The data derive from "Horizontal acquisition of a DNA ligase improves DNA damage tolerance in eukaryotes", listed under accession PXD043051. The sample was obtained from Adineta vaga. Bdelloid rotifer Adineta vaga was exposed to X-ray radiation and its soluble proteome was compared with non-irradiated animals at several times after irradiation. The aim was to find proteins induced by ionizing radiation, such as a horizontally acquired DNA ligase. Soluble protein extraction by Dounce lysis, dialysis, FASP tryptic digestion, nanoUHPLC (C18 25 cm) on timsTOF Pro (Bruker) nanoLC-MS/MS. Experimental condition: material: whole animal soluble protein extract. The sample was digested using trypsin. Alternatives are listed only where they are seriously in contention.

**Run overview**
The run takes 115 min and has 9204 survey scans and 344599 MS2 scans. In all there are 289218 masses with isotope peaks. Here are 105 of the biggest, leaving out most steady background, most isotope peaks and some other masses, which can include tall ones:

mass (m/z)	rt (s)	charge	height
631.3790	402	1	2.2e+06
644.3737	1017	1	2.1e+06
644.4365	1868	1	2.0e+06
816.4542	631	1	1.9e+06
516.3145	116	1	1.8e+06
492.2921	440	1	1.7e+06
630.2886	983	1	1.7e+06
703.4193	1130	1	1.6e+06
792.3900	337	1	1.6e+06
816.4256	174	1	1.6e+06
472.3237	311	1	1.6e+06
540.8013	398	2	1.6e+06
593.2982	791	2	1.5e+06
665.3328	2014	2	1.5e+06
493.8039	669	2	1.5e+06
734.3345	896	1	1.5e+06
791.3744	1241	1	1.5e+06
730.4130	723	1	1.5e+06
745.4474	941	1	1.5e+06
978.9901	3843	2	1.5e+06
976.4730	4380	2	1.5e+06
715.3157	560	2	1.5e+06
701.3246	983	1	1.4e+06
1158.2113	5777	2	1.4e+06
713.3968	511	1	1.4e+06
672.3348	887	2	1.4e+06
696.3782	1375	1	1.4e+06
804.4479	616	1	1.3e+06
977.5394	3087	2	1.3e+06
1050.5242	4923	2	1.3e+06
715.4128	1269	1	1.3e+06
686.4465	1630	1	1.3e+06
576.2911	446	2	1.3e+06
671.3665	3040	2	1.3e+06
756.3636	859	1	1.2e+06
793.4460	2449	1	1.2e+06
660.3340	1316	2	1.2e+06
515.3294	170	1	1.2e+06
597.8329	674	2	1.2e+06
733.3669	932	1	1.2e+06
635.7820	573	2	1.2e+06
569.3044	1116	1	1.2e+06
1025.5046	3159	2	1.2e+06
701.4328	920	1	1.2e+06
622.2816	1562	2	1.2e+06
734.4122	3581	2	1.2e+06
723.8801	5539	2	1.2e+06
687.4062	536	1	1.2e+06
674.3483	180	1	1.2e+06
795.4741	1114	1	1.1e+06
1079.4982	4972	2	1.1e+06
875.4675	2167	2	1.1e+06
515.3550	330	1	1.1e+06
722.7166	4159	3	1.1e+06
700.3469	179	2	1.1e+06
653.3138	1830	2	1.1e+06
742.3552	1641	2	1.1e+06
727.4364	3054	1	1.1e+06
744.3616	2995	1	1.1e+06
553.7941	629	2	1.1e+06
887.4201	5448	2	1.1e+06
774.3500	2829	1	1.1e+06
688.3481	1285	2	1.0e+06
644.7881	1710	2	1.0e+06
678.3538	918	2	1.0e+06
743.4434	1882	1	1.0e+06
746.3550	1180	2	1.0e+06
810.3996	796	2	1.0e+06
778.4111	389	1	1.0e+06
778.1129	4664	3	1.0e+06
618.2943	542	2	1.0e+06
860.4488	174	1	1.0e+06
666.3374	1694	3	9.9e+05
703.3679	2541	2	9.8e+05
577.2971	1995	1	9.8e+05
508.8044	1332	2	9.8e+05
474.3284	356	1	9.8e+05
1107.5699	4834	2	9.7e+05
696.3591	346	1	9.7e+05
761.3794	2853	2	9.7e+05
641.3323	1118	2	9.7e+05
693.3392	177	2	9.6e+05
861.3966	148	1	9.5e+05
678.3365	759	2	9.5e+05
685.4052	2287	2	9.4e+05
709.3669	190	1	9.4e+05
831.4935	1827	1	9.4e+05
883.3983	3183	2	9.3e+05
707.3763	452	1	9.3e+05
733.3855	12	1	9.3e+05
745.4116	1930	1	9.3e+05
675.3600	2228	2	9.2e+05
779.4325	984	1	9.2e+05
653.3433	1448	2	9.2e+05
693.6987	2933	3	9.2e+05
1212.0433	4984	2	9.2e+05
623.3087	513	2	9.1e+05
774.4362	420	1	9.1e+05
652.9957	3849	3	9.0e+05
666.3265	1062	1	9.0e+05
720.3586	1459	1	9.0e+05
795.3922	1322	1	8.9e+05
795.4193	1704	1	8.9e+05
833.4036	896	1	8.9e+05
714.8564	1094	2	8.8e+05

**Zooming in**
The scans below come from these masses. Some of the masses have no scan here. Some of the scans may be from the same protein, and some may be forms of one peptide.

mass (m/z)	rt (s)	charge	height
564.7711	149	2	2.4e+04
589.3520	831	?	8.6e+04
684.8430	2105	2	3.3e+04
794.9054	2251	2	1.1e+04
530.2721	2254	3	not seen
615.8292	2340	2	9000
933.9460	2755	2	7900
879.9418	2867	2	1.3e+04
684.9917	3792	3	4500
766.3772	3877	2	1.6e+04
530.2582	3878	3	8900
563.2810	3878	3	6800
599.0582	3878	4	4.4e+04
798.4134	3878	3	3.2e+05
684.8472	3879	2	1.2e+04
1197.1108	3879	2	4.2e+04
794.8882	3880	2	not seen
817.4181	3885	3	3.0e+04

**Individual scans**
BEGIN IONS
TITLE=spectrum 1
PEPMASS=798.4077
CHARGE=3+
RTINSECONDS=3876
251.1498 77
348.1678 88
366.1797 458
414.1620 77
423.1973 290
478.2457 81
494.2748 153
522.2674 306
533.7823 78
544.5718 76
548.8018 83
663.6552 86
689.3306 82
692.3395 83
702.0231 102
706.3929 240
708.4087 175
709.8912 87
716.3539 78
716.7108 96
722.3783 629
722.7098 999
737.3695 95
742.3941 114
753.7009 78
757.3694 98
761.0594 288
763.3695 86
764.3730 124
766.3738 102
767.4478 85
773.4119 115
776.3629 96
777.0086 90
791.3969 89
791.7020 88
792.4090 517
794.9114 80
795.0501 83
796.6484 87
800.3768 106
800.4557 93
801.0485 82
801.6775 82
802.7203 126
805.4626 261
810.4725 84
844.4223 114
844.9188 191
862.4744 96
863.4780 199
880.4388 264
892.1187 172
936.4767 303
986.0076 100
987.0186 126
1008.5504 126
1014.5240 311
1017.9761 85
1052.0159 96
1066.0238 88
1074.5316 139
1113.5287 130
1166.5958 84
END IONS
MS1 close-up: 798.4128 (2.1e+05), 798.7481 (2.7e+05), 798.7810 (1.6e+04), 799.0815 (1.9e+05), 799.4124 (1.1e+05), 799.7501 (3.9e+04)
Proposed sequence: LDHGVLAVGYGTDSGKDYWLVK (confidence 90%)
Source protein: G-protein coupled receptors family 1 profile domain-containing protein (XAT740_LOCUS12859, A0A814GB74, Adineta ricciae)
Annotated peaks: 792.4090 p-H2O 3+ | 366.1797 b3 | 1014.5240 y19 2+ | 522.2674 b5 | 936.4767 y17 2+ | 423.1973 b4 | 805.4626 b8 | 706.3929 b7 | 844.9188 y15 2+ iso1 | 708.4087 y5 | 494.2748 a5 | 1074.5316 b20 2+ | 1008.5504 y8 | 844.4223 y15 2+ | 766.3738 y13 2+ | 986.0076 y18 2+ | 757.3694 y13-H2O 2+ | 862.4744 b9 | 348.1678 b3-H2O | 1066.0238 b20-NH3 2+ | 1017.9761 b19 2+

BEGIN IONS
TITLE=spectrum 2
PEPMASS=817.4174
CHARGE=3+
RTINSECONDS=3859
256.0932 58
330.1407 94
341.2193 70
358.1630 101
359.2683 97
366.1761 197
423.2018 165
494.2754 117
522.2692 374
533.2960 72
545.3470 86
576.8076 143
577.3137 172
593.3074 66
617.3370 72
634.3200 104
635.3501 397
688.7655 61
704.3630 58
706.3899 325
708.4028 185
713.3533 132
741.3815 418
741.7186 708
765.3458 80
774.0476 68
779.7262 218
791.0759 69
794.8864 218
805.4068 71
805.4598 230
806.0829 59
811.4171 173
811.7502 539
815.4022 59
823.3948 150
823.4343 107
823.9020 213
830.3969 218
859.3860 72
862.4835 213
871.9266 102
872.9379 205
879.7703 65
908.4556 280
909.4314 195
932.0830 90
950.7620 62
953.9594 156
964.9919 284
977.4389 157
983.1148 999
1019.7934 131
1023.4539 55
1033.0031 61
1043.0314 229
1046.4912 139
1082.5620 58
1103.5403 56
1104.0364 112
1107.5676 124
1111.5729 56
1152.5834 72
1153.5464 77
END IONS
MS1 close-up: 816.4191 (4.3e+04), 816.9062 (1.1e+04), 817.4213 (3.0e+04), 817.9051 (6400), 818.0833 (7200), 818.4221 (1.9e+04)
Relative to scan 1, the neutral mass is about 57.03 Da heavier. Shared peaks include that scan's b3, b4, b5, b7, b8, b9 and y5. Moved by the same mass, divided by the ion's charge: scan 1's b19 2+ to 1046.4912, y13 2+ to 794.8864, y15 2+ to 872.9379, y17 2+ to 964.9919, y19 2+ to 1043.0314.
Proposed sequence: LDHGVLAVGYGTDSGK[+57.0215]DYWLVK (confidence 70%)
Source protein: G-protein coupled receptors family 1 profile domain-containing protein (XAT740_LOCUS12859, A0A814GB74, Adineta ricciae), if the peptide is right
Annotated peaks: 741.7186 y20 3+ iso1 | 811.7502 p-NH3 3+ | 741.3815 y20 3+ | 635.3501 b6 | 522.2692 b5 | 706.3899 b7 | 964.9919 y17 2+ | 908.4556 y16 2+ | 805.4598 b8 | 1043.0314 y19 2+ | 779.7262 y21 3+ | 794.8864 y13 2+ | 823.9020 y14 2+ iso1 | 862.4835 b9 | 872.9379 y15 2+ | 366.1761 b3 | 708.4028 y5 | 811.4171 p-H2O 3+ | 577.3137 y9 2+ iso1 | 423.2018 b4 | 823.3948 y14 2+ | 576.8076 y9 2+ | 1046.4912 b19 2+ | 713.3533 y12 2+ | 494.2754 a5 | 823.4343 y6 | 634.3200 y10 2+ | 871.9266 b17 2+ | 359.2683 y3 | 545.3470 y4 | 617.3370 b6-H2O | 1152.5834 y9 | 533.2960 y8 2+ | 805.4068 b16-H2O 2+ | 341.2193 internal-GVLA | 1082.5620 b11 | 1111.5729 y20 2+

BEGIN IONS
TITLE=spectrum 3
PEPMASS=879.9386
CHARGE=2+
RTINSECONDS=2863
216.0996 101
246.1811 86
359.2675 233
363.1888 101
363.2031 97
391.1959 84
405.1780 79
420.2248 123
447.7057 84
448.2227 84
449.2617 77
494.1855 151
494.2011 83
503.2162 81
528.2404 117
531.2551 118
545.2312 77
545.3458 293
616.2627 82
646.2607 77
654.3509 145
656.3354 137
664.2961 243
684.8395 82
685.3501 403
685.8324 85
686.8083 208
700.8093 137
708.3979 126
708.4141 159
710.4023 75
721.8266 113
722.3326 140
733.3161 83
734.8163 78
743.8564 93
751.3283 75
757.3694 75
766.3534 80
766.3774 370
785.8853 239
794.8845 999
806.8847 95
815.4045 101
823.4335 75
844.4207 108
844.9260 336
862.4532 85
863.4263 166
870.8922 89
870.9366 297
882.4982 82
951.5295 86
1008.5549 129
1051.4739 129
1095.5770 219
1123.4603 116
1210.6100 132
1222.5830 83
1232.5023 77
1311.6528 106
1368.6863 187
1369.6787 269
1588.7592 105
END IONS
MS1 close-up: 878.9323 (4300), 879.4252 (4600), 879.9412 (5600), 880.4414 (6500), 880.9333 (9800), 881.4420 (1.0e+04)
Relative to scan 1, this peptide measures about 634.34 Da lighter. Shared peaks include scan 1's y5, y8, y13 2+ and y15 2+. Shifted by that mass, divided by the ion's charge: that scan's b19 2+ to 700.8093 (b13 2+ here).
Proposed sequence: AVGYGTDSGKDYWLVK (confidence 99%)
Source protein: G-protein coupled receptors family 1 profile domain-containing protein (XAT740_LOCUS12859, A0A814GB74, Adineta ricciae)
Annotated peaks: 794.8845 y14 2+ | 766.3774 y13 2+ | 870.9366 p-H2O 2+ | 545.3458 y4 | 1369.6787 y12 iso1 | 664.2961 b7 | 785.8853 y14-H2O 2+ | 359.2675 y3 | 1095.5770 y9 | 1368.6863 y12 | 708.4141 y5 | 656.3354 y11 2+ | 700.8093 b13 2+ | 1210.6100 y10 | 1008.5549 y8 | 1051.4739 b11 | 420.2248 a5 | 531.2551 b6-H2O | 844.4207 y15 2+ | 1311.6528 y11 | 1588.7592 y14 | 363.2031 a4 | 806.8847 b15 2+ | 951.5295 y7 | 246.1811 y2 | 448.2227 b5 | 391.1959 b4 | 733.3161 b8-H2O | 684.8395 y12 2+ | 823.4335 y6 | 751.3283 b8 | 757.3694 y13-H2O 2+

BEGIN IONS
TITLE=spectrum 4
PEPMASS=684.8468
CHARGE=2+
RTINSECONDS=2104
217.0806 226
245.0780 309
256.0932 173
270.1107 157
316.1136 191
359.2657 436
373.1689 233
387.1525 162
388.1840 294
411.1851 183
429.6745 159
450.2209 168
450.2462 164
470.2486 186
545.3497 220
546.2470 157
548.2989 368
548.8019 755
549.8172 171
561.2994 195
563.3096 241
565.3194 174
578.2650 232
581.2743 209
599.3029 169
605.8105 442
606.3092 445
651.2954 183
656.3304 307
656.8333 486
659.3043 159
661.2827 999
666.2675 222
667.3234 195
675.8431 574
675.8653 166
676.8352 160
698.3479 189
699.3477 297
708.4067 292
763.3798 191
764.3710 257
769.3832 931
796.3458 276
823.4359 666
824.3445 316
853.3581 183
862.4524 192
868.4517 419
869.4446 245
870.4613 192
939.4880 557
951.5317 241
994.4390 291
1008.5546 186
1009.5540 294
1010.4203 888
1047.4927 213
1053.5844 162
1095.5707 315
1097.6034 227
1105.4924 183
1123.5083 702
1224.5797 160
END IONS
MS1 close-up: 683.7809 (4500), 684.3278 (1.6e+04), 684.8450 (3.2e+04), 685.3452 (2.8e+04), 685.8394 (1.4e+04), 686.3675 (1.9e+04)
Compared with scan 3, the neutral mass is about 390.18 Da lighter. The peaks in common include that scan's y3, y4, y5, y6, y7, y8, y9 and y11 2+. Shifted by that mass: that scan's b11 to 661.2827 (b7 here).
Proposed sequence: GTDSGKDYWLVK (confidence 99%)
Source protein: G-protein coupled receptors family 1 profile domain-containing protein (XAT740_LOCUS12859, A0A814GB74, Adineta ricciae)
Annotated peaks: 661.2827 b7 | 1010.4203 b9 | 1123.5083 b10 | 823.4359 y6 | 675.8431 p-H2O 2+ | 656.8333 y11 2+ iso1 | 606.3092 y10 2+ iso1 | 605.8105 y10 2+ | 359.2657 y3 | 548.2989 y9 2+ | 824.3445 b8 | 1095.5707 y9 | 656.3304 y11 2+ | 388.1840 internal-DSGK | 708.4067 y5 | 796.3458 a8 | 951.5317 y7 | 578.2650 internal-DYWL | 545.3497 y4 | 1008.5546 y8 | 1105.4924 b10-H2O | 256.0932 b3-H2O | 546.2470 b6

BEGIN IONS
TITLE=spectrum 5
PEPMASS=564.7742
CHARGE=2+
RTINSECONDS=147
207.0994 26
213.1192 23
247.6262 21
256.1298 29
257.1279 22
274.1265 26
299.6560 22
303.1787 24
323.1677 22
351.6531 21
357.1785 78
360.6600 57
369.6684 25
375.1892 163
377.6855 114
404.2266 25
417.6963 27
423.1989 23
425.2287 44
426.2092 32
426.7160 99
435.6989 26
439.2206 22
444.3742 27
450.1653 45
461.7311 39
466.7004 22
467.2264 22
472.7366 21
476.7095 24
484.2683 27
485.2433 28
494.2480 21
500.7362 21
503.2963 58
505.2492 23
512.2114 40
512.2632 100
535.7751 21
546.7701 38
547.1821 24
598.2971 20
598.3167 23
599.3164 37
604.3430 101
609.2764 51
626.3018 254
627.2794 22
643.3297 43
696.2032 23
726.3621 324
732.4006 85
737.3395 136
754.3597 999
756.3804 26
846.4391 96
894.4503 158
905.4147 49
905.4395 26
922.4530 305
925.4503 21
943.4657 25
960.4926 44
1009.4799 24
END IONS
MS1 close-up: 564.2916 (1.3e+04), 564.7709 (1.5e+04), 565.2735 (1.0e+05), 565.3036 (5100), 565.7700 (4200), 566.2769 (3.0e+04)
Proposed sequence: RGPNSNQPAST (confidence 99%)
Source protein: Ubiquitin-like domain-containing protein (EDS130_LOCUS2531, A0A813PIA5, Adineta ricciae)
Annotated peaks: 754.3597 b7 | 922.4530 b9 | 626.3018 b6 | 375.1892 y4 | 737.3395 b7-NH3 | 377.6855 b7 2+ | 512.2632 b5 | 357.1785 y4-H2O | 609.2764 b6-NH3 | 905.4147 b9-NH3 | 425.2287 b4 | 461.7311 b9 2+ | 426.2092 b8 2+ | 256.1298 internal-PAS | 485.2433 y5-H2O | 484.2683 a5 | 417.6963 b8-NH3 2+ | 207.0994 y2 | 1009.4799 b10 | 505.2492 b10 2+ | 247.6262 b5-H2O 2+ | 494.2480 b5-H2O

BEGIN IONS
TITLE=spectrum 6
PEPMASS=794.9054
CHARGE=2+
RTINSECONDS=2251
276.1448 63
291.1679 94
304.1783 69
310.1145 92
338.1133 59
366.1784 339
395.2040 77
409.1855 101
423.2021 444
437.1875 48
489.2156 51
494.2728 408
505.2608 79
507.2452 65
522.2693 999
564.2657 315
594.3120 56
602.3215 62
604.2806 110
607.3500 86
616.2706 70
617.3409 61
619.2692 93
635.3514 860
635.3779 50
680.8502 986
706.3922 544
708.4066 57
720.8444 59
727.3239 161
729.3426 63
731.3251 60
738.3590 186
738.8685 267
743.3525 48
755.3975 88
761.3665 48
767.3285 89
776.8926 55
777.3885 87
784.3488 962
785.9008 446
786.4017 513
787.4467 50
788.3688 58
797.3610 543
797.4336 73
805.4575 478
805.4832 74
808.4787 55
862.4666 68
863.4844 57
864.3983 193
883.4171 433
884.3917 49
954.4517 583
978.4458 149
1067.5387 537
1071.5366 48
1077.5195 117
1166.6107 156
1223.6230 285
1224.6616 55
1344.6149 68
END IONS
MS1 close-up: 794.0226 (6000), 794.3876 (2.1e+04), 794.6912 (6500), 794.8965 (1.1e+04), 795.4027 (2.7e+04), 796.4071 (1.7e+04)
Relative to scan 1, this peptide measures about 804.41 Da lighter. Recurring here: that scan's b3, b4, b5, b7, b8 and b9.
Proposed sequence: LDHGVLAVGYGTDSGK (confidence 99%)
Source protein: G-protein coupled receptors family 1 profile domain-containing protein (XAT740_LOCUS12859, A0A814GB74, Adineta ricciae)
Annotated peaks: 522.2693 b5 | 680.8502 y14 2+ | 784.3488 y8 | 635.3514 b6 | 954.4517 y10 | 706.3922 b7 | 1067.5387 y11 | 786.4017 p-NH3 2+ | 805.4575 b8 | 785.9008 p-H2O 2+ | 423.2021 b4 | 883.4171 y9 | 494.2728 a5 | 366.1784 b3 | 564.2657 y6 | 1223.6230 y13 | 738.3590 y15 2+ | 727.3239 y7 | 1166.6107 y12 | 409.1855 internal-DHGV | 291.1679 y3 | 310.1145 internal-DHG | 767.3285 y8-NH3 | 395.2040 a4 | 862.4666 b9 | 507.2452 y5 | 729.3426 y15-H2O 2+ | 617.3409 b6-H2O | 787.4467 b8-H2O

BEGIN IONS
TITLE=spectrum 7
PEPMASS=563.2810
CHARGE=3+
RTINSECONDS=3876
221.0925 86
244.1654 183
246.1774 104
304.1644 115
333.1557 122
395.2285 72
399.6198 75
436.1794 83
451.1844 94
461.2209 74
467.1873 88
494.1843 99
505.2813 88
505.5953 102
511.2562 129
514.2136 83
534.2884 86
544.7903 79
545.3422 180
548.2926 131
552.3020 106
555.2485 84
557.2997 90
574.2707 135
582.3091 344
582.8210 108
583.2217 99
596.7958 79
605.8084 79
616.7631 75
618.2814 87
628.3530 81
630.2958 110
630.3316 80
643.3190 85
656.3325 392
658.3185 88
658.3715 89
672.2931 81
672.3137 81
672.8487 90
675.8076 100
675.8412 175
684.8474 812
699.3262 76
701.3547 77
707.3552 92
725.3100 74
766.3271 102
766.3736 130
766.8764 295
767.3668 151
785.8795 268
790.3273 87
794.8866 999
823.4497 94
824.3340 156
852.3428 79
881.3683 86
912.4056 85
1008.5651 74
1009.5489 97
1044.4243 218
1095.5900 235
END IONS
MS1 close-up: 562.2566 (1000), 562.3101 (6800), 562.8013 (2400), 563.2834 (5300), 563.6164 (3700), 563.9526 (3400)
Compared with scan 3, the neutral mass is about 71.04 Da lighter. Recurring here: scan 3's y4, y6, y8, y9, y11 2+, y12 2+, y13 2+ and y14 2+.
Proposed sequence: VGYGTDSGKDYWLVK (confidence 99%)
Source protein: G-protein coupled receptors family 1 profile domain-containing protein (XAT740_LOCUS12859, A0A814GB74, Adineta ricciae)
Annotated peaks: 794.8866 y14 2+ | 684.8474 y12 2+ | 656.3325 y11 2+ | 785.8795 y14-H2O 2+ | 1095.5900 y9 | 545.3422 y4 | 675.8412 y12-H2O 2+ | 548.2926 y9 2+ | 766.3736 y13 2+ | 511.2562 y13 3+ | 246.1774 y2 | 823.4497 y6 | 221.0925 internal-GY | 596.7958 y10-H2O 2+ | 605.8084 y10 2+ | 1008.5651 y8

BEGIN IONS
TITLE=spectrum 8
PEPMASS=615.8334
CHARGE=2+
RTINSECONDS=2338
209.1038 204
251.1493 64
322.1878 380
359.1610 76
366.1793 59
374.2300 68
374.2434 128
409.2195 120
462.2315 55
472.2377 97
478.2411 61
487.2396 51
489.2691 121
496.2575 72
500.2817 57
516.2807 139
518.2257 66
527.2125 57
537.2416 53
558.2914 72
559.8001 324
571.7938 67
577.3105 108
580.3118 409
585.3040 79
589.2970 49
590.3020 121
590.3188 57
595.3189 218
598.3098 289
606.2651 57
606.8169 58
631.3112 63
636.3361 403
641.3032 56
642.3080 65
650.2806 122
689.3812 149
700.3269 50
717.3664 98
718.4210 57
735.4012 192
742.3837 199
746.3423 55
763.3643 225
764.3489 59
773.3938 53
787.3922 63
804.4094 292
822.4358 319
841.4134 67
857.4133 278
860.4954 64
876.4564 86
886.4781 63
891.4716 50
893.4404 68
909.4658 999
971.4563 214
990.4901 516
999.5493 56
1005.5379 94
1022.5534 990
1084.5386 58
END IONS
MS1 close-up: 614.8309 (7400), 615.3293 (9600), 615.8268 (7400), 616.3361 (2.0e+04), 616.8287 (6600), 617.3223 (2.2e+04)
Proposed sequence: AHLSSVFDNIK (confidence 75%)
Annotated peaks: 909.4658 y8 | 1022.5534 y9 | 580.3118 y10 2+ | 636.3361 y5 | 322.1878 b3 | 822.4358 y7 | 857.4133 b8 | 595.3189 b6 | 971.4563 b9 | 209.1038 b2 | 742.3837 b7 | 735.4012 y6 | 374.2434 y3 | 489.2691 y4 | 409.2195 b4 | 577.3105 b6-H2O | 472.2377 y4-NH3 | 1005.5379 y9-NH3 | 496.2575 b5 | 571.7938 y10-NH3 2+ | 251.1493 internal-HL | 478.2411 b5-H2O | 606.8169 p-H2O 2+ | 1084.5386 b10

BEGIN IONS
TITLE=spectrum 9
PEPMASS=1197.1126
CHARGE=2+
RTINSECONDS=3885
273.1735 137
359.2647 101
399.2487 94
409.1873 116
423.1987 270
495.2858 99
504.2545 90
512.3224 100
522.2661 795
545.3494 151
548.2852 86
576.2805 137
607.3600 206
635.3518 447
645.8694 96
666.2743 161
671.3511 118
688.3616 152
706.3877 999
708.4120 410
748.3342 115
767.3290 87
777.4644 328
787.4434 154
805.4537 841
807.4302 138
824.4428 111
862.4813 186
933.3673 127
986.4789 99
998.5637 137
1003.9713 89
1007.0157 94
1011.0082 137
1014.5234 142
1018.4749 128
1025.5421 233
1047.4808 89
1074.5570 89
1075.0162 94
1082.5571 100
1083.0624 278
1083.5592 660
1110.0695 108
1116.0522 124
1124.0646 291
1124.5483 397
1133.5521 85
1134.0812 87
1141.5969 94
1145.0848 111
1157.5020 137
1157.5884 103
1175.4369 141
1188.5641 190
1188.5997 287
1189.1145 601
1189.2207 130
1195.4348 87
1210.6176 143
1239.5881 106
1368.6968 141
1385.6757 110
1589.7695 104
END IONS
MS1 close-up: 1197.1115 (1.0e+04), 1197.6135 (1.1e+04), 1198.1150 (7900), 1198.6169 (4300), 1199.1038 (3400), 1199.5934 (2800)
The same neutral mass as scan 1, in a different charge state and at about the same time. Shared peaks include scan 1's b4, b5, b7, b8, b9, y5 and y19 2+.
Proposed sequence: LDHGVLAVGYGTDSGKDYWLVK (confidence 99%)
Source protein: G-protein coupled receptors family 1 profile domain-containing protein (XAT740_LOCUS12859, A0A814GB74, Adineta ricciae)
Annotated peaks: 706.3877 b7 | 805.4537 b8 | 522.2661 b5 | 1083.5592 y20 2+ iso1 | 635.3518 b6 | 708.4120 y5 | 777.4644 a8 | 1124.0646 b21 2+ | 1188.5997 p-NH3 2+ | 1083.0624 y20 2+ | 423.1987 b4 | 1025.5421 b10 | 607.3600 a6 | 862.4813 b9 | 787.4434 b8-H2O | 545.3494 y4 | 1210.6176 y10 | 1014.5234 y19 2+ | 1368.6968 y12 | 1385.6757 b14 | 359.2647 y3 | 1082.5571 b11 | 504.2545 b5-H2O | 1074.5570 y20-NH3 2+

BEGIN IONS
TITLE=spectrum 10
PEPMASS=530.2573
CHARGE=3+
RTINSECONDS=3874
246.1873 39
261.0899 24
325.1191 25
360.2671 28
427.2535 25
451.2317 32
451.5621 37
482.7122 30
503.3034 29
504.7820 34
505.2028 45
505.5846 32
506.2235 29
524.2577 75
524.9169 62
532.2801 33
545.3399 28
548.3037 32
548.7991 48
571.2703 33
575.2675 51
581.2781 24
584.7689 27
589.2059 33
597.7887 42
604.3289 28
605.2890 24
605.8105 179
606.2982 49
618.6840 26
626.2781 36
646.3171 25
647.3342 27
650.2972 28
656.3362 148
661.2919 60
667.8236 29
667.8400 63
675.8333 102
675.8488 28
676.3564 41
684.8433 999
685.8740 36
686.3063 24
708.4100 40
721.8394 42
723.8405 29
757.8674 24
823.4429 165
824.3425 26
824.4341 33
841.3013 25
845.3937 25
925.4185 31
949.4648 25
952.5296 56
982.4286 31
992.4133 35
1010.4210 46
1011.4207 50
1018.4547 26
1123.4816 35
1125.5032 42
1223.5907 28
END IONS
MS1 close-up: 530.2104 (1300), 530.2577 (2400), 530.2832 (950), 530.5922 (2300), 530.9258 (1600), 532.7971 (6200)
Compared with scan 7, this peptide measures about 99.07 Da lighter. The two peak together, so the shorter may have broken off the longer in the ion source. Recurring here: scan 7's y4, y6, y9 2+, y10 2+, y11 2+ and y12 2+.
Proposed sequence: GYGTDSGKDYWLVK (confidence 99%)
Source protein: G-protein coupled receptors family 1 profile domain-containing protein (XAT740_LOCUS12859, A0A814GB74, Adineta ricciae)
Annotated peaks: 684.8433 y12 2+ | 605.8105 y10 2+ | 823.4429 y6 | 656.3362 y11 2+ | 675.8333 y12-H2O 2+ | 524.2577 p-H2O 3+ | 721.8394 b13 2+ | 708.4100 y5 | 246.1873 y2 | 504.7820 y8 2+ | 548.3037 y9 2+ | 545.3399 y4 | 647.3342 y11-H2O 2+ | 757.8674 y13-NH3 2+

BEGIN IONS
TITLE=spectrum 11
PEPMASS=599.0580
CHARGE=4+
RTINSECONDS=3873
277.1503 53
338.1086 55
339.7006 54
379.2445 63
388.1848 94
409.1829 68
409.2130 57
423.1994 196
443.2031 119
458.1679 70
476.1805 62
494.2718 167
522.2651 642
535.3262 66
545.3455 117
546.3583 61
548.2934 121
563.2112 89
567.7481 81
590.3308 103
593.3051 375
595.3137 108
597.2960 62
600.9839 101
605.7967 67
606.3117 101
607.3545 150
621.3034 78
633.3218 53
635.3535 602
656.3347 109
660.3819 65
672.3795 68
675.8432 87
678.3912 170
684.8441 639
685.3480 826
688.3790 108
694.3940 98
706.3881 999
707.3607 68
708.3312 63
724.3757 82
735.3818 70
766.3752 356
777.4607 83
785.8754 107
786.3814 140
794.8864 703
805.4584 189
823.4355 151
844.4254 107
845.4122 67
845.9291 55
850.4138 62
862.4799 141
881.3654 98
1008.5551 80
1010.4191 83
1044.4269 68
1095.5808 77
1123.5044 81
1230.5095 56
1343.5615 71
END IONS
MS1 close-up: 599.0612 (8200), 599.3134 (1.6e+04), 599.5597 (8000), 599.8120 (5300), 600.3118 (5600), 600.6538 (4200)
Same neutral mass as scan 1, at another charge and at about the same time. Shared peaks include scan 1's b4, b5, b7, b8, b9, y8, y13 2+ and y15 2+.
Proposed sequence: LDHGVLAVGYGTDSGKDYWLVK (confidence 99%)
Source protein: G-protein coupled receptors family 1 profile domain-containing protein (XAT740_LOCUS12859, A0A814GB74, Adineta ricciae)
Annotated peaks: 706.3881 b7 | 685.3480 y12 2+ iso1 | 794.8864 y14 2+ | 522.2651 b5 | 684.8441 y12 2+ | 635.3535 b6 | 766.3752 y13 2+ | 423.1994 b4 | 805.4584 b8 | 678.3912 a7 | 494.2718 a5 | 823.4355 y6 | 607.3545 a6 | 862.4799 b9 | 786.3814 y14-NH3 2+ | 548.2934 y9 2+ | 545.3455 y4 | 656.3347 y11 2+ | 688.3790 b7-H2O | 844.4254 y15 2+ | 785.8754 y14-H2O 2+ | 388.1848 internal-DSGK | 675.8432 y12-H2O 2+ | 777.4607 a8 | 1008.5551 y8 | 1095.5808 y9 | 409.1829 internal-DHGV | 597.2960 y10-NH3 2+

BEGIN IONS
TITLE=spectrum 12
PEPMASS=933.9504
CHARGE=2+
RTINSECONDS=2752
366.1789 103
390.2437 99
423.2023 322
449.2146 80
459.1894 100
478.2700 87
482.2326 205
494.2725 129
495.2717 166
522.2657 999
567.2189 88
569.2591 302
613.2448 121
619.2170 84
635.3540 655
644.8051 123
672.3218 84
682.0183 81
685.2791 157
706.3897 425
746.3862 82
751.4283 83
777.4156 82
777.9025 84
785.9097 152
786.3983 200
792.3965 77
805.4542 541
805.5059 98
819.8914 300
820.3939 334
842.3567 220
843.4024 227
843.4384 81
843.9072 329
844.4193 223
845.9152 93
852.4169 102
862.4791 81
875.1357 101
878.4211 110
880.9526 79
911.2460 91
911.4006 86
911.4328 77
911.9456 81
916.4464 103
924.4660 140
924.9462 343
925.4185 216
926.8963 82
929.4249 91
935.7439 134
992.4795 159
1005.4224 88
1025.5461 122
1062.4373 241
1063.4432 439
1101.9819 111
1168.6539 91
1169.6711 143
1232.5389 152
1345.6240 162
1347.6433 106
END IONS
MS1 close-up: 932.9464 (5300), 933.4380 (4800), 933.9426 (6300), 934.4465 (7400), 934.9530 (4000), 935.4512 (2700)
Against scan 6, the neutral mass is about 278.09 Da heavier. The peaks in common include that scan's b3, b4, b5, b6, b7, b8 and b9. Shifted by that mass: scan 6's y3 to 569.2591 (y5 here), y6 to 842.3567 (y8 here), y7 to 1005.4224 (y9 here), y8 to 1062.4373 (y10 here), y10 to 1232.5389 (y12 here).
Proposed sequence: LDHGVLAVGYGTDSGKDY (confidence 99%)
Source protein: G-protein coupled receptors family 1 profile domain-containing protein (XAT740_LOCUS12859, A0A814GB74, Adineta ricciae)
Annotated peaks: 522.2657 b5 | 635.3540 b6 | 805.4542 b8 | 706.3897 b7 | 924.9462 p-H2O 2+ | 820.3939 y16 2+ iso1 | 843.9072 b17 2+ iso1 | 423.2023 b4 | 569.2591 y5 | 819.8914 y16 2+ | 1062.4373 y10 | 843.4024 b17 2+ | 842.3567 y8 | 925.4185 p-NH3 2+ | 482.2326 y4 | 1345.6240 y13 | 785.9097 b16 2+ | 1232.5389 y12 | 494.2725 a5 | 1025.5461 b10 | 366.1789 b3 | 1005.4224 y9 | 862.4791 b9

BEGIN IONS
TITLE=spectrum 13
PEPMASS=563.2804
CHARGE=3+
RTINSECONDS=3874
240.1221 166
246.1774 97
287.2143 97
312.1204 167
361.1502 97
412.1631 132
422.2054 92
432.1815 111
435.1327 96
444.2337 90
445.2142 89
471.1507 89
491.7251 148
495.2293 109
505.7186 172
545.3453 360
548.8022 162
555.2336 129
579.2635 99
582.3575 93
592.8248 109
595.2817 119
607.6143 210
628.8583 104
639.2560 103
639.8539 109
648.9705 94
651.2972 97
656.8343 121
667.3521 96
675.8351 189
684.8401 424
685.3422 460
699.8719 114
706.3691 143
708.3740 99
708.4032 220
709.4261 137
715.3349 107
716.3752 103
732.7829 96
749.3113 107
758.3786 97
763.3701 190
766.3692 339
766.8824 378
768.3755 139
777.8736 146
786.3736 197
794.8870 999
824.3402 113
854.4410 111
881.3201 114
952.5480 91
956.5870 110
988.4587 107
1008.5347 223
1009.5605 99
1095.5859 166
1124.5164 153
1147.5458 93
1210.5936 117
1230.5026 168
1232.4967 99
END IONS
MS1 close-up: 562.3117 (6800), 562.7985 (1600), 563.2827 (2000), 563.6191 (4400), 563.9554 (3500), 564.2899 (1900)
The same precursor as scan 7 and at about the same time. The peaks in common include that scan's y2, y4, y9, y12 2+, y13 2+ and y14 2+.
Proposed sequence: VGYGTDSGKDYWLVK (confidence 99%)
Source protein: G-protein coupled receptors family 1 profile domain-containing protein (XAT740_LOCUS12859, A0A814GB74, Adineta ricciae)
Annotated peaks: 794.8870 y14 2+ | 685.3422 y12 2+ iso1 | 684.8401 y12 2+ | 545.3453 y4 | 766.3692 y13 2+ | 1008.5347 y8 | 708.4032 y5 | 786.3736 y14-NH3 2+ | 675.8351 y12-H2O 2+ | 1095.5859 y9 | 1210.5936 y10 | 246.1774 y2

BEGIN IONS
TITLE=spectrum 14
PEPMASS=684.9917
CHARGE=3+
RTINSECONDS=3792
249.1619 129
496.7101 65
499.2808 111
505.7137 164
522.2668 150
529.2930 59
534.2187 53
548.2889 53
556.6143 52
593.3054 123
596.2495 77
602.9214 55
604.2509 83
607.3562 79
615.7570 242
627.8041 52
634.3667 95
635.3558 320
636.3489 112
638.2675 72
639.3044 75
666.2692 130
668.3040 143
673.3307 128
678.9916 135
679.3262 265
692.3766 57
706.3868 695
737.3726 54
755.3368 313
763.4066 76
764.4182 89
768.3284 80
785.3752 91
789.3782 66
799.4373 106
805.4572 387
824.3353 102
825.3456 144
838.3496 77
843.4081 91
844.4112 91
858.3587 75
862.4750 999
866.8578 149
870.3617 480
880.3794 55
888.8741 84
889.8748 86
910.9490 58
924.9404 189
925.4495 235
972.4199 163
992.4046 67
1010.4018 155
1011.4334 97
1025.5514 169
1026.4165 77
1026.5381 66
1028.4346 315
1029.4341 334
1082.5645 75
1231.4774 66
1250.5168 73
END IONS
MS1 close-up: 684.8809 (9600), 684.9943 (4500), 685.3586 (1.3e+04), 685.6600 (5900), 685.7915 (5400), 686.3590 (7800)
Relative to scan 12, this peptide measures about 186.07 Da heavier. Recurring here: scan 12's b5, b6, b7, b8, b9, b10 and b17 2+. Moved by the same mass: that scan's y4 to 668.3040 (y5 here), y5 to 755.3368 (y6 here), y8 to 1028.4346 (y9 here).
Proposed sequence: LDHGVLAVGYGTDSGKDYW (confidence 99%)
Source protein: G-protein coupled receptors family 1 profile domain-containing protein (XAT740_LOCUS12859, A0A814GB74, Adineta ricciae)
Annotated peaks: 862.4750 b9 | 706.3868 b7 | 870.3617 y7 | 805.4572 b8 | 1029.4341 y9 iso1 | 635.3558 b6 | 1028.4346 y9 | 755.3368 y6 | 679.3262 p-NH3 3+ | 615.7570 y11-H2O 2+ | 925.4495 b18 2+ iso1 | 924.9404 b18 2+ | 1025.5514 b10 | 505.7137 y9-H2O 2+ | 522.2668 b5 | 668.3040 y5 | 678.9916 p-H2O 3+ | 843.4081 b17 2+ | 844.4112 y16 2+ | 607.3562 a6 | 596.2495 y10 2+ | 1082.5645 b11 | 1231.4774 y11-NH3

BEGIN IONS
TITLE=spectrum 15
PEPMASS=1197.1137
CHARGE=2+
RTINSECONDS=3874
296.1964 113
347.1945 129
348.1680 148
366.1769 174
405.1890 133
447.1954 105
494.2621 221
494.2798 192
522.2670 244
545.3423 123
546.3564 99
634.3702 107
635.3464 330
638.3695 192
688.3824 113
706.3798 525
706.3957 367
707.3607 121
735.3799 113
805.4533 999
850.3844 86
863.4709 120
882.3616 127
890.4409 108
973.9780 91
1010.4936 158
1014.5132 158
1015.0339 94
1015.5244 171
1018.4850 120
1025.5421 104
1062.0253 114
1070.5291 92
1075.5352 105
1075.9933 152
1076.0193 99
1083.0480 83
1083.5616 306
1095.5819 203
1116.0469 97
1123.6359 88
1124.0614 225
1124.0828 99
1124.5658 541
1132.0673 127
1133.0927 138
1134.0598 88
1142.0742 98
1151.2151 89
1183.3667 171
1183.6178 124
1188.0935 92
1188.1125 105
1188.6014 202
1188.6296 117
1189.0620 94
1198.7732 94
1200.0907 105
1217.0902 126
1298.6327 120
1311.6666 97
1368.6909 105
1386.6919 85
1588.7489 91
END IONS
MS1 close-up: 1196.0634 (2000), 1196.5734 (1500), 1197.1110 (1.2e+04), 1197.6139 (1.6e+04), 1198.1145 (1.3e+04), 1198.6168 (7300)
The same precursor as scan 9 and at about the same time. Shared peaks include that scan's b7, b8, b10, b21 2+, y4, y12, y19 2+ and y20 2+.
Proposed sequence: LDHGVLAVGYGTDSGKDYWLVK (confidence 99%)
Source protein: G-protein coupled receptors family 1 profile domain-containing protein (XAT740_LOCUS12859, A0A814GB74, Adineta ricciae)
Annotated peaks: 805.4533 b8 | 1124.5658 b21 2+ iso1 | 706.3957 b7 | 635.3464 b6 | 522.2670 b5 | 1124.0614 b21 2+ | 1095.5819 y9 | 1188.6014 p-NH3 2+ | 366.1769 b3 | 1014.5132 y19 2+ | 348.1680 b3-H2O | 405.1890 b4-H2O | 1132.0673 y21-NH3 2+ | 1183.6178 b12 | 545.3423 y4 | 1298.6327 b13 | 688.3824 b7-H2O | 1188.1125 p-H2O 2+ | 1368.6909 y12 | 1025.5421 b10 | 1311.6666 y11 | 1588.7489 y14 | 1083.0480 y20 2+

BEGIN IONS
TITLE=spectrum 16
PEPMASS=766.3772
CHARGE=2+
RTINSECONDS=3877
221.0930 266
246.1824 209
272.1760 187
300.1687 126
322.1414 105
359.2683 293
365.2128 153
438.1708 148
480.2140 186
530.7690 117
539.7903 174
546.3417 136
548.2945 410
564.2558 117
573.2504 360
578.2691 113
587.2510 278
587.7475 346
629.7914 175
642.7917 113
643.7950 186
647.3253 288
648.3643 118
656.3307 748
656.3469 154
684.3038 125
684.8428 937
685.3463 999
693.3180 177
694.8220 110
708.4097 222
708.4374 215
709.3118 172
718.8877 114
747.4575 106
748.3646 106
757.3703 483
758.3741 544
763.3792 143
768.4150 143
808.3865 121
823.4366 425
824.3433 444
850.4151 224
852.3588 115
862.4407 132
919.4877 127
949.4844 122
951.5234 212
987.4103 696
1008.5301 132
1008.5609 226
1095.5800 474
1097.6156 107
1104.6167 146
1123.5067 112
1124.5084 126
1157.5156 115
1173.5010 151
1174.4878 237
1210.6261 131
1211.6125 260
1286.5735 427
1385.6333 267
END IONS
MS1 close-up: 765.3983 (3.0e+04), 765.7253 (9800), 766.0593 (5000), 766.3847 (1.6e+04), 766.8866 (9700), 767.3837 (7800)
Relative to scan 10, this peptide measures about 57.01 Da lighter. Shared peaks include scan 10's y2, y5, y6, y9 2+, y11 2+ and y12 2+. Shifted by that mass, divided by the ion's charge: scan 10's b13 2+ to 693.3180 (b12 2+ here).
Proposed sequence: YGTDSGKDYWLVK (confidence 99%)
Source protein: G-protein coupled receptors family 1 profile domain-containing protein (XAT740_LOCUS12859, A0A814GB74, Adineta ricciae)
Annotated peaks: 685.3463 y12 2+ iso1 | 684.8428 y12 2+ | 656.3307 y11 2+ | 987.4103 b9 | 757.3703 p-H2O 2+ | 1095.5800 y9 | 824.3433 b8 | 1286.5735 b11 | 823.4366 y6 | 548.2945 y9 2+ | 587.7475 b10 2+ iso1 | 359.2683 y3 | 647.3253 y11-H2O 2+ | 587.2510 b10 2+ | 1385.6333 b12 | 221.0930 b2 | 1008.5609 y8 | 708.4097 y5 | 951.5234 y7 | 246.1824 y2 | 643.7950 b11 2+ | 693.3180 b12 2+ | 539.7903 y9-NH3 2+ | 709.3118 b7 | 1173.5010 b10 | 1210.6261 y10 | 684.3038 b12-H2O 2+ | 322.1414 b3

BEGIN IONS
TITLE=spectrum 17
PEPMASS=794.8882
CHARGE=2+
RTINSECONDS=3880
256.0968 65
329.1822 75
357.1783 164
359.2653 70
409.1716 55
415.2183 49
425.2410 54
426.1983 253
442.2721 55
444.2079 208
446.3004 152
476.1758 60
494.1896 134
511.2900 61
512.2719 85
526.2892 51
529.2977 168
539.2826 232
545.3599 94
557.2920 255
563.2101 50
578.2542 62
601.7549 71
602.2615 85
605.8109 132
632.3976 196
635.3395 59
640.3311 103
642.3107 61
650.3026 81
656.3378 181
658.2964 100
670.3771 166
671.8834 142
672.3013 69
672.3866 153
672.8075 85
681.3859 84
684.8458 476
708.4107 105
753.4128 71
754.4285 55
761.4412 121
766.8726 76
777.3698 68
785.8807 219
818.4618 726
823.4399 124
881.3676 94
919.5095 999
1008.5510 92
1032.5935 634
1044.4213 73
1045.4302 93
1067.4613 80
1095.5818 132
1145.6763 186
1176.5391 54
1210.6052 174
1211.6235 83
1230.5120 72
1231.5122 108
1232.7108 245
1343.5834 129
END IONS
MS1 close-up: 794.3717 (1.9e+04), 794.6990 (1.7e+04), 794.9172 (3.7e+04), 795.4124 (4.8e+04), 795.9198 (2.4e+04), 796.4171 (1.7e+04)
Same neutral mass as scan 10, in a different charge state and at about the same time. Recurring here: that scan's y5, y6, y10 2+, y11 2+ and y12 2+.
Proposed sequence: GYGTDSGKDYWLVK (confidence 99%)
Source protein: G-protein coupled receptors family 1 profile domain-containing protein (XAT740_LOCUS12859, A0A814GB74, Adineta ricciae)
Annotated peaks: 684.8458 y12 2+ | 539.2826 y9-H2O 2+ | 785.8807 p-H2O 2+ | 656.3378 y11 2+ | 1210.6052 y10 | 494.1896 b5 | 1095.5818 y9 | 605.8109 y10 2+ | 1343.5834 b12 | 823.4399 y6 | 1231.5122 b11 iso1 | 708.4107 y5 | 881.3676 b9 | 1045.4302 b10 iso1 | 1008.5510 y8 | 672.8075 b12 2+ iso1 | 1044.4213 b10 | 1230.5120 b11 | 359.2653 y3 | 672.3013 b12 2+ | 476.1758 b5-H2O | 563.2101 b6-H2O

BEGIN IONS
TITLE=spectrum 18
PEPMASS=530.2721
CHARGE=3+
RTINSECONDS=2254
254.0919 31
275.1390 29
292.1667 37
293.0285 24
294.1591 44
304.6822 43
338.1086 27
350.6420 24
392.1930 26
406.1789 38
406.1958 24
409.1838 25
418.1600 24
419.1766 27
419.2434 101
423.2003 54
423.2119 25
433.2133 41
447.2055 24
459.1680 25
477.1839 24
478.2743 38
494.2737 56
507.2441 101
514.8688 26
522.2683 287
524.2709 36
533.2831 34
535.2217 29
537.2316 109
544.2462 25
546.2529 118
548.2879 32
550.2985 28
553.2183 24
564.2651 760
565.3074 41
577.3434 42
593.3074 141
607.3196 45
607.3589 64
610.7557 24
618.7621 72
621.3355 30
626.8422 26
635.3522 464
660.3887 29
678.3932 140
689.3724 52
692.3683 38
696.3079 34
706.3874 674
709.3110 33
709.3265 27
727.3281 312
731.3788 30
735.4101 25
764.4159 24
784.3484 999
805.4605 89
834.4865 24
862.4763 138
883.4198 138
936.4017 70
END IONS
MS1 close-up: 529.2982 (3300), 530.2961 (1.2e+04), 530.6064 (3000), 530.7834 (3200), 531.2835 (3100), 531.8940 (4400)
Same neutral mass as scan 6, at another charge and at about the same time. The peaks in common include that scan's b7, b8, b9, y5, y6, y7, y8 and y9.
Proposed sequence: LDHGVLAVGYGTDSGK (confidence 99%)
Source protein: G-protein coupled receptors family 1 profile domain-containing protein (XAT740_LOCUS12859, A0A814GB74, Adineta ricciae)
Annotated peaks: 784.3484 y8 | 564.2651 y6 | 706.3874 b7 | 635.3522 b6 | 727.3281 y7 | 522.2683 b5 | 678.3932 a7 | 862.4763 b9 | 883.4198 y9 | 546.2529 y6-H2O | 507.2441 y5 | 805.4605 b8 | 607.3589 a6 | 494.2737 a5 | 423.2003 b4 | 294.1591 internal-HGV | 524.2709 p-H2O 3+ | 709.3110 y7-H2O | 409.1838 internal-DHGV | 834.4865 a9 | 406.1958 y4

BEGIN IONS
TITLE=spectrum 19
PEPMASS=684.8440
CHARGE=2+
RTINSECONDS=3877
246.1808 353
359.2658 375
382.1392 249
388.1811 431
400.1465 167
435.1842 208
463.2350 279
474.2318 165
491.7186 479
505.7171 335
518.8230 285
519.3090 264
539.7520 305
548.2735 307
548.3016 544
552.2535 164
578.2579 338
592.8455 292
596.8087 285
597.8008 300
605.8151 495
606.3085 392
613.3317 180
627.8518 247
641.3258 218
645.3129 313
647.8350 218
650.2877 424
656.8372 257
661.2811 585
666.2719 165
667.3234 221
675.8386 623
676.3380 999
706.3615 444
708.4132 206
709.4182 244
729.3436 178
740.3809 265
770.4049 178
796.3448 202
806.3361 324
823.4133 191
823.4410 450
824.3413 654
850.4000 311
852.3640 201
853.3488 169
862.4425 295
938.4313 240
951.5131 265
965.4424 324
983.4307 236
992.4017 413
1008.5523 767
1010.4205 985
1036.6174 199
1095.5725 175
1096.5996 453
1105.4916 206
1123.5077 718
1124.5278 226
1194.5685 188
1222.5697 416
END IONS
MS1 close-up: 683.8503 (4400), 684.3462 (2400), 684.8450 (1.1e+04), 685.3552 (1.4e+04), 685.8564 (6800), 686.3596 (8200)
The same precursor as scan 4, but 30 min later. The peaks in common include that scan's y3, y5, y6, y7, y8, y9, y9 2+ and y10 2+.
Proposed sequence: GTDSGKDYWLVK (confidence 99%)
Source protein: G-protein coupled receptors family 1 profile domain-containing protein (XAT740_LOCUS12859, A0A814GB74, Adineta ricciae)
Annotated peaks: 676.3380 p-NH3 2+ | 1010.4205 b9 | 1008.5523 y8 | 1123.5077 b10 | 824.3413 b8 | 675.8386 p-H2O 2+ | 661.2811 b7 | 548.3016 y9 2+ | 605.8151 y10 2+ | 823.4410 y6 | 388.1811 internal-DSGK | 1222.5697 b11 | 992.4017 b9-H2O | 359.2658 y3 | 246.1808 y2 | 578.2579 internal-DYWL | 505.7171 b9 2+ | 806.3361 b8-H2O | 596.8087 y10-H2O 2+ | 463.2350 internal-YWL | 951.5131 y7 | 708.4132 y5 | 1105.4916 b10-H2O | 796.3448 a8 | 1095.5725 y9 | 400.1465 b5-H2O

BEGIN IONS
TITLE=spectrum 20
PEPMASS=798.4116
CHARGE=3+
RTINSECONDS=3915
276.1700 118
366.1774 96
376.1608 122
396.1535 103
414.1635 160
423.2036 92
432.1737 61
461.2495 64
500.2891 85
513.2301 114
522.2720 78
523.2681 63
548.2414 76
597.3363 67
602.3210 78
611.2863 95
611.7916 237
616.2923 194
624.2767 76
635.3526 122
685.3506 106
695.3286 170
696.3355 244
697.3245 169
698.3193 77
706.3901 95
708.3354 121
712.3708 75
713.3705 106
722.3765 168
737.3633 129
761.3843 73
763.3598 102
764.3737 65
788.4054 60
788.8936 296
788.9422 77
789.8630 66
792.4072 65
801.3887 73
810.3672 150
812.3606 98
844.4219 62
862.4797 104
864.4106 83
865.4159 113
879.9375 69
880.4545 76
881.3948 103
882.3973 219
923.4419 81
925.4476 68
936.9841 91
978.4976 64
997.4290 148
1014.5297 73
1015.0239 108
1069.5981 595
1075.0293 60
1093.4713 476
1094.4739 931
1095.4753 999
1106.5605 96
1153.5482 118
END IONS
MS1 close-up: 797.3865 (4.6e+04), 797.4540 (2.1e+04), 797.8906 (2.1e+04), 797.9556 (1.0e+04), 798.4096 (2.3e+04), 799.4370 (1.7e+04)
The same neutral mass as scan 15, in a different charge state. The peaks in common include scan 15's b3, b5, b6, b7 and y19 2+.
Proposed sequence: LDHGVLAVGYGTDSGKDYWLVK (confidence 90%)
Source protein: G-protein coupled receptors family 1 profile domain-containing protein (XAT740_LOCUS12859, A0A814GB74, Adineta ricciae)
Annotated peaks: 722.3765 y20 3+ | 635.3526 b6 | 1015.0239 y19 2+ iso1 | 862.4797 b9 | 366.1774 b3 | 706.3901 b7 | 423.2036 b4 | 522.2720 b5 | 1014.5297 y19 2+ | 879.9375 y16 2+ | 792.4072 p-H2O 3+ | 844.4219 y15 2+

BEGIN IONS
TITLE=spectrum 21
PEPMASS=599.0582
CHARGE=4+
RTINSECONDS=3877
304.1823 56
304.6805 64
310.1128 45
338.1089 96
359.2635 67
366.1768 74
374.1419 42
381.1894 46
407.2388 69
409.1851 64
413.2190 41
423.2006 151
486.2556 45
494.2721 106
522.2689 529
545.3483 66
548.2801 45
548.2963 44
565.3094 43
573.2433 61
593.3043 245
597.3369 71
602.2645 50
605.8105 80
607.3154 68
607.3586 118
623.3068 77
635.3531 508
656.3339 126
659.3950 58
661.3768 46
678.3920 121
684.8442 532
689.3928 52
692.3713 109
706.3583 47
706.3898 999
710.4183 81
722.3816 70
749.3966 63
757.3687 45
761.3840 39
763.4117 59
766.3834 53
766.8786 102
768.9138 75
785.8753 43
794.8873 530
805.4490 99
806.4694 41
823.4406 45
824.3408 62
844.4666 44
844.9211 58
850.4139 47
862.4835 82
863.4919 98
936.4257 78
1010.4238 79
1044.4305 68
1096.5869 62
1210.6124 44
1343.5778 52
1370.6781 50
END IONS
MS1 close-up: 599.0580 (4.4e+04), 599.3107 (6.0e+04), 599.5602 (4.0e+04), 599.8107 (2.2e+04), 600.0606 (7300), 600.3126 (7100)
Same precursor as scan 11 and at about the same time. Shared peaks include scan 11's b9, y4, y6, y9 2+, y11 2+, y12 2+, y13 2+ and y14 2+.
Proposed sequence: LDHGVLAVGYGTDSGKDYWLVK (confidence 99%)
Source protein: G-protein coupled receptors family 1 profile domain-containing protein (XAT740_LOCUS12859, A0A814GB74, Adineta ricciae)
Annotated peaks: 706.3898 b7 | 684.8442 y12 2+ | 794.8873 y14 2+ | 522.2689 b5 | 635.3531 b6 | 423.2006 b4 | 656.3339 y11 2+ | 678.3920 a7 | 607.3586 a6 | 494.2721 a5 | 862.4835 b9 | 605.8105 y10 2+ | 366.1768 b3 | 722.3816 y20 3+ | 407.2388 internal-HGVL | 359.2635 y3 | 545.3483 y4 | 409.1851 internal-DHGV | 766.3834 y13 2+ | 310.1128 internal-DHG | 823.4406 y6 | 757.3687 y13-H2O 2+ | 844.4666 b9-H2O | 548.2963 y9 2+ | 1210.6124 y10 | 785.8753 y14-H2O 2+

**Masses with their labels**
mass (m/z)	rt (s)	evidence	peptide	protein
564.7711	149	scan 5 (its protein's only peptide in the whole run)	RGPNSNQPAST	Ubiquitin-like domain-containing protein (A0A813PIA5) (rests on one peptide)
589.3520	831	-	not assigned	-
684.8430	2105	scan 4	GTDSGKDYWLVK	G-protein coupled receptors family 1 profile domain-containing protein (A0A814GB74)
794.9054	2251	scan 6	LDHGVLAVGYGTDSGK	G-protein coupled receptors family 1 profile domain-containing protein (A0A814GB74)
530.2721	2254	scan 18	LDHGVLAVGYGTDSGK	G-protein coupled receptors family 1 profile domain-containing protein (A0A814GB74)
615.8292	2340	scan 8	AHLSSVFDNIK (uncertain)	-
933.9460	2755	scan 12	LDHGVLAVGYGTDSGKDY	G-protein coupled receptors family 1 profile domain-containing protein (A0A814GB74)
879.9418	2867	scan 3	AVGYGTDSGKDYWLVK	G-protein coupled receptors family 1 profile domain-containing protein (A0A814GB74)
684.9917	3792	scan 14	LDHGVLAVGYGTDSGKDYW	G-protein coupled receptors family 1 profile domain-containing protein (A0A814GB74)
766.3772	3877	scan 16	YGTDSGKDYWLVK	G-protein coupled receptors family 1 profile domain-containing protein (A0A814GB74)
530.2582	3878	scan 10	GYGTDSGKDYWLVK	G-protein coupled receptors family 1 profile domain-containing protein (A0A814GB74)
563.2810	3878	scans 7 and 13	VGYGTDSGKDYWLVK	G-protein coupled receptors family 1 profile domain-containing protein (A0A814GB74)
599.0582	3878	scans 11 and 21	LDHGVLAVGYGTDSGKDYWLVK	G-protein coupled receptors family 1 profile domain-containing protein (A0A814GB74)
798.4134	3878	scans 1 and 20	LDHGVLAVGYGTDSGKDYWLVK	G-protein coupled receptors family 1 profile domain-containing protein (A0A814GB74)
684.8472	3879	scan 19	GTDSGKDYWLVK	G-protein coupled receptors family 1 profile domain-containing protein (A0A814GB74)
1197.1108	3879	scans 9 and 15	LDHGVLAVGYGTDSGKDYWLVK	G-protein coupled receptors family 1 profile domain-containing protein (A0A814GB74)
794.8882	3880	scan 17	GYGTDSGKDYWLVK	G-protein coupled receptors family 1 profile domain-containing protein (A0A814GB74)
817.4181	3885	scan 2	LDHGVLAVGYGTDSGK[+57.0215]DYWLVK (uncertain)	G-protein coupled receptors family 1 profile domain-containing protein (A0A814GB74), if the peptide is right

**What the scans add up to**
- Scans 1, 3, 4, 6, 7, 9, 10, 11, 12, 13, 14, 15, 16, 17, 18, 19, 20 and 21: 9 peptides of G-protein coupled receptors family 1 profile domain-containing protein (XAT740_LOCUS12859, A0A814GB74, Adineta ricciae). These scans cover residues 278-299 of its 806 residues. Scan 2 may belong here too.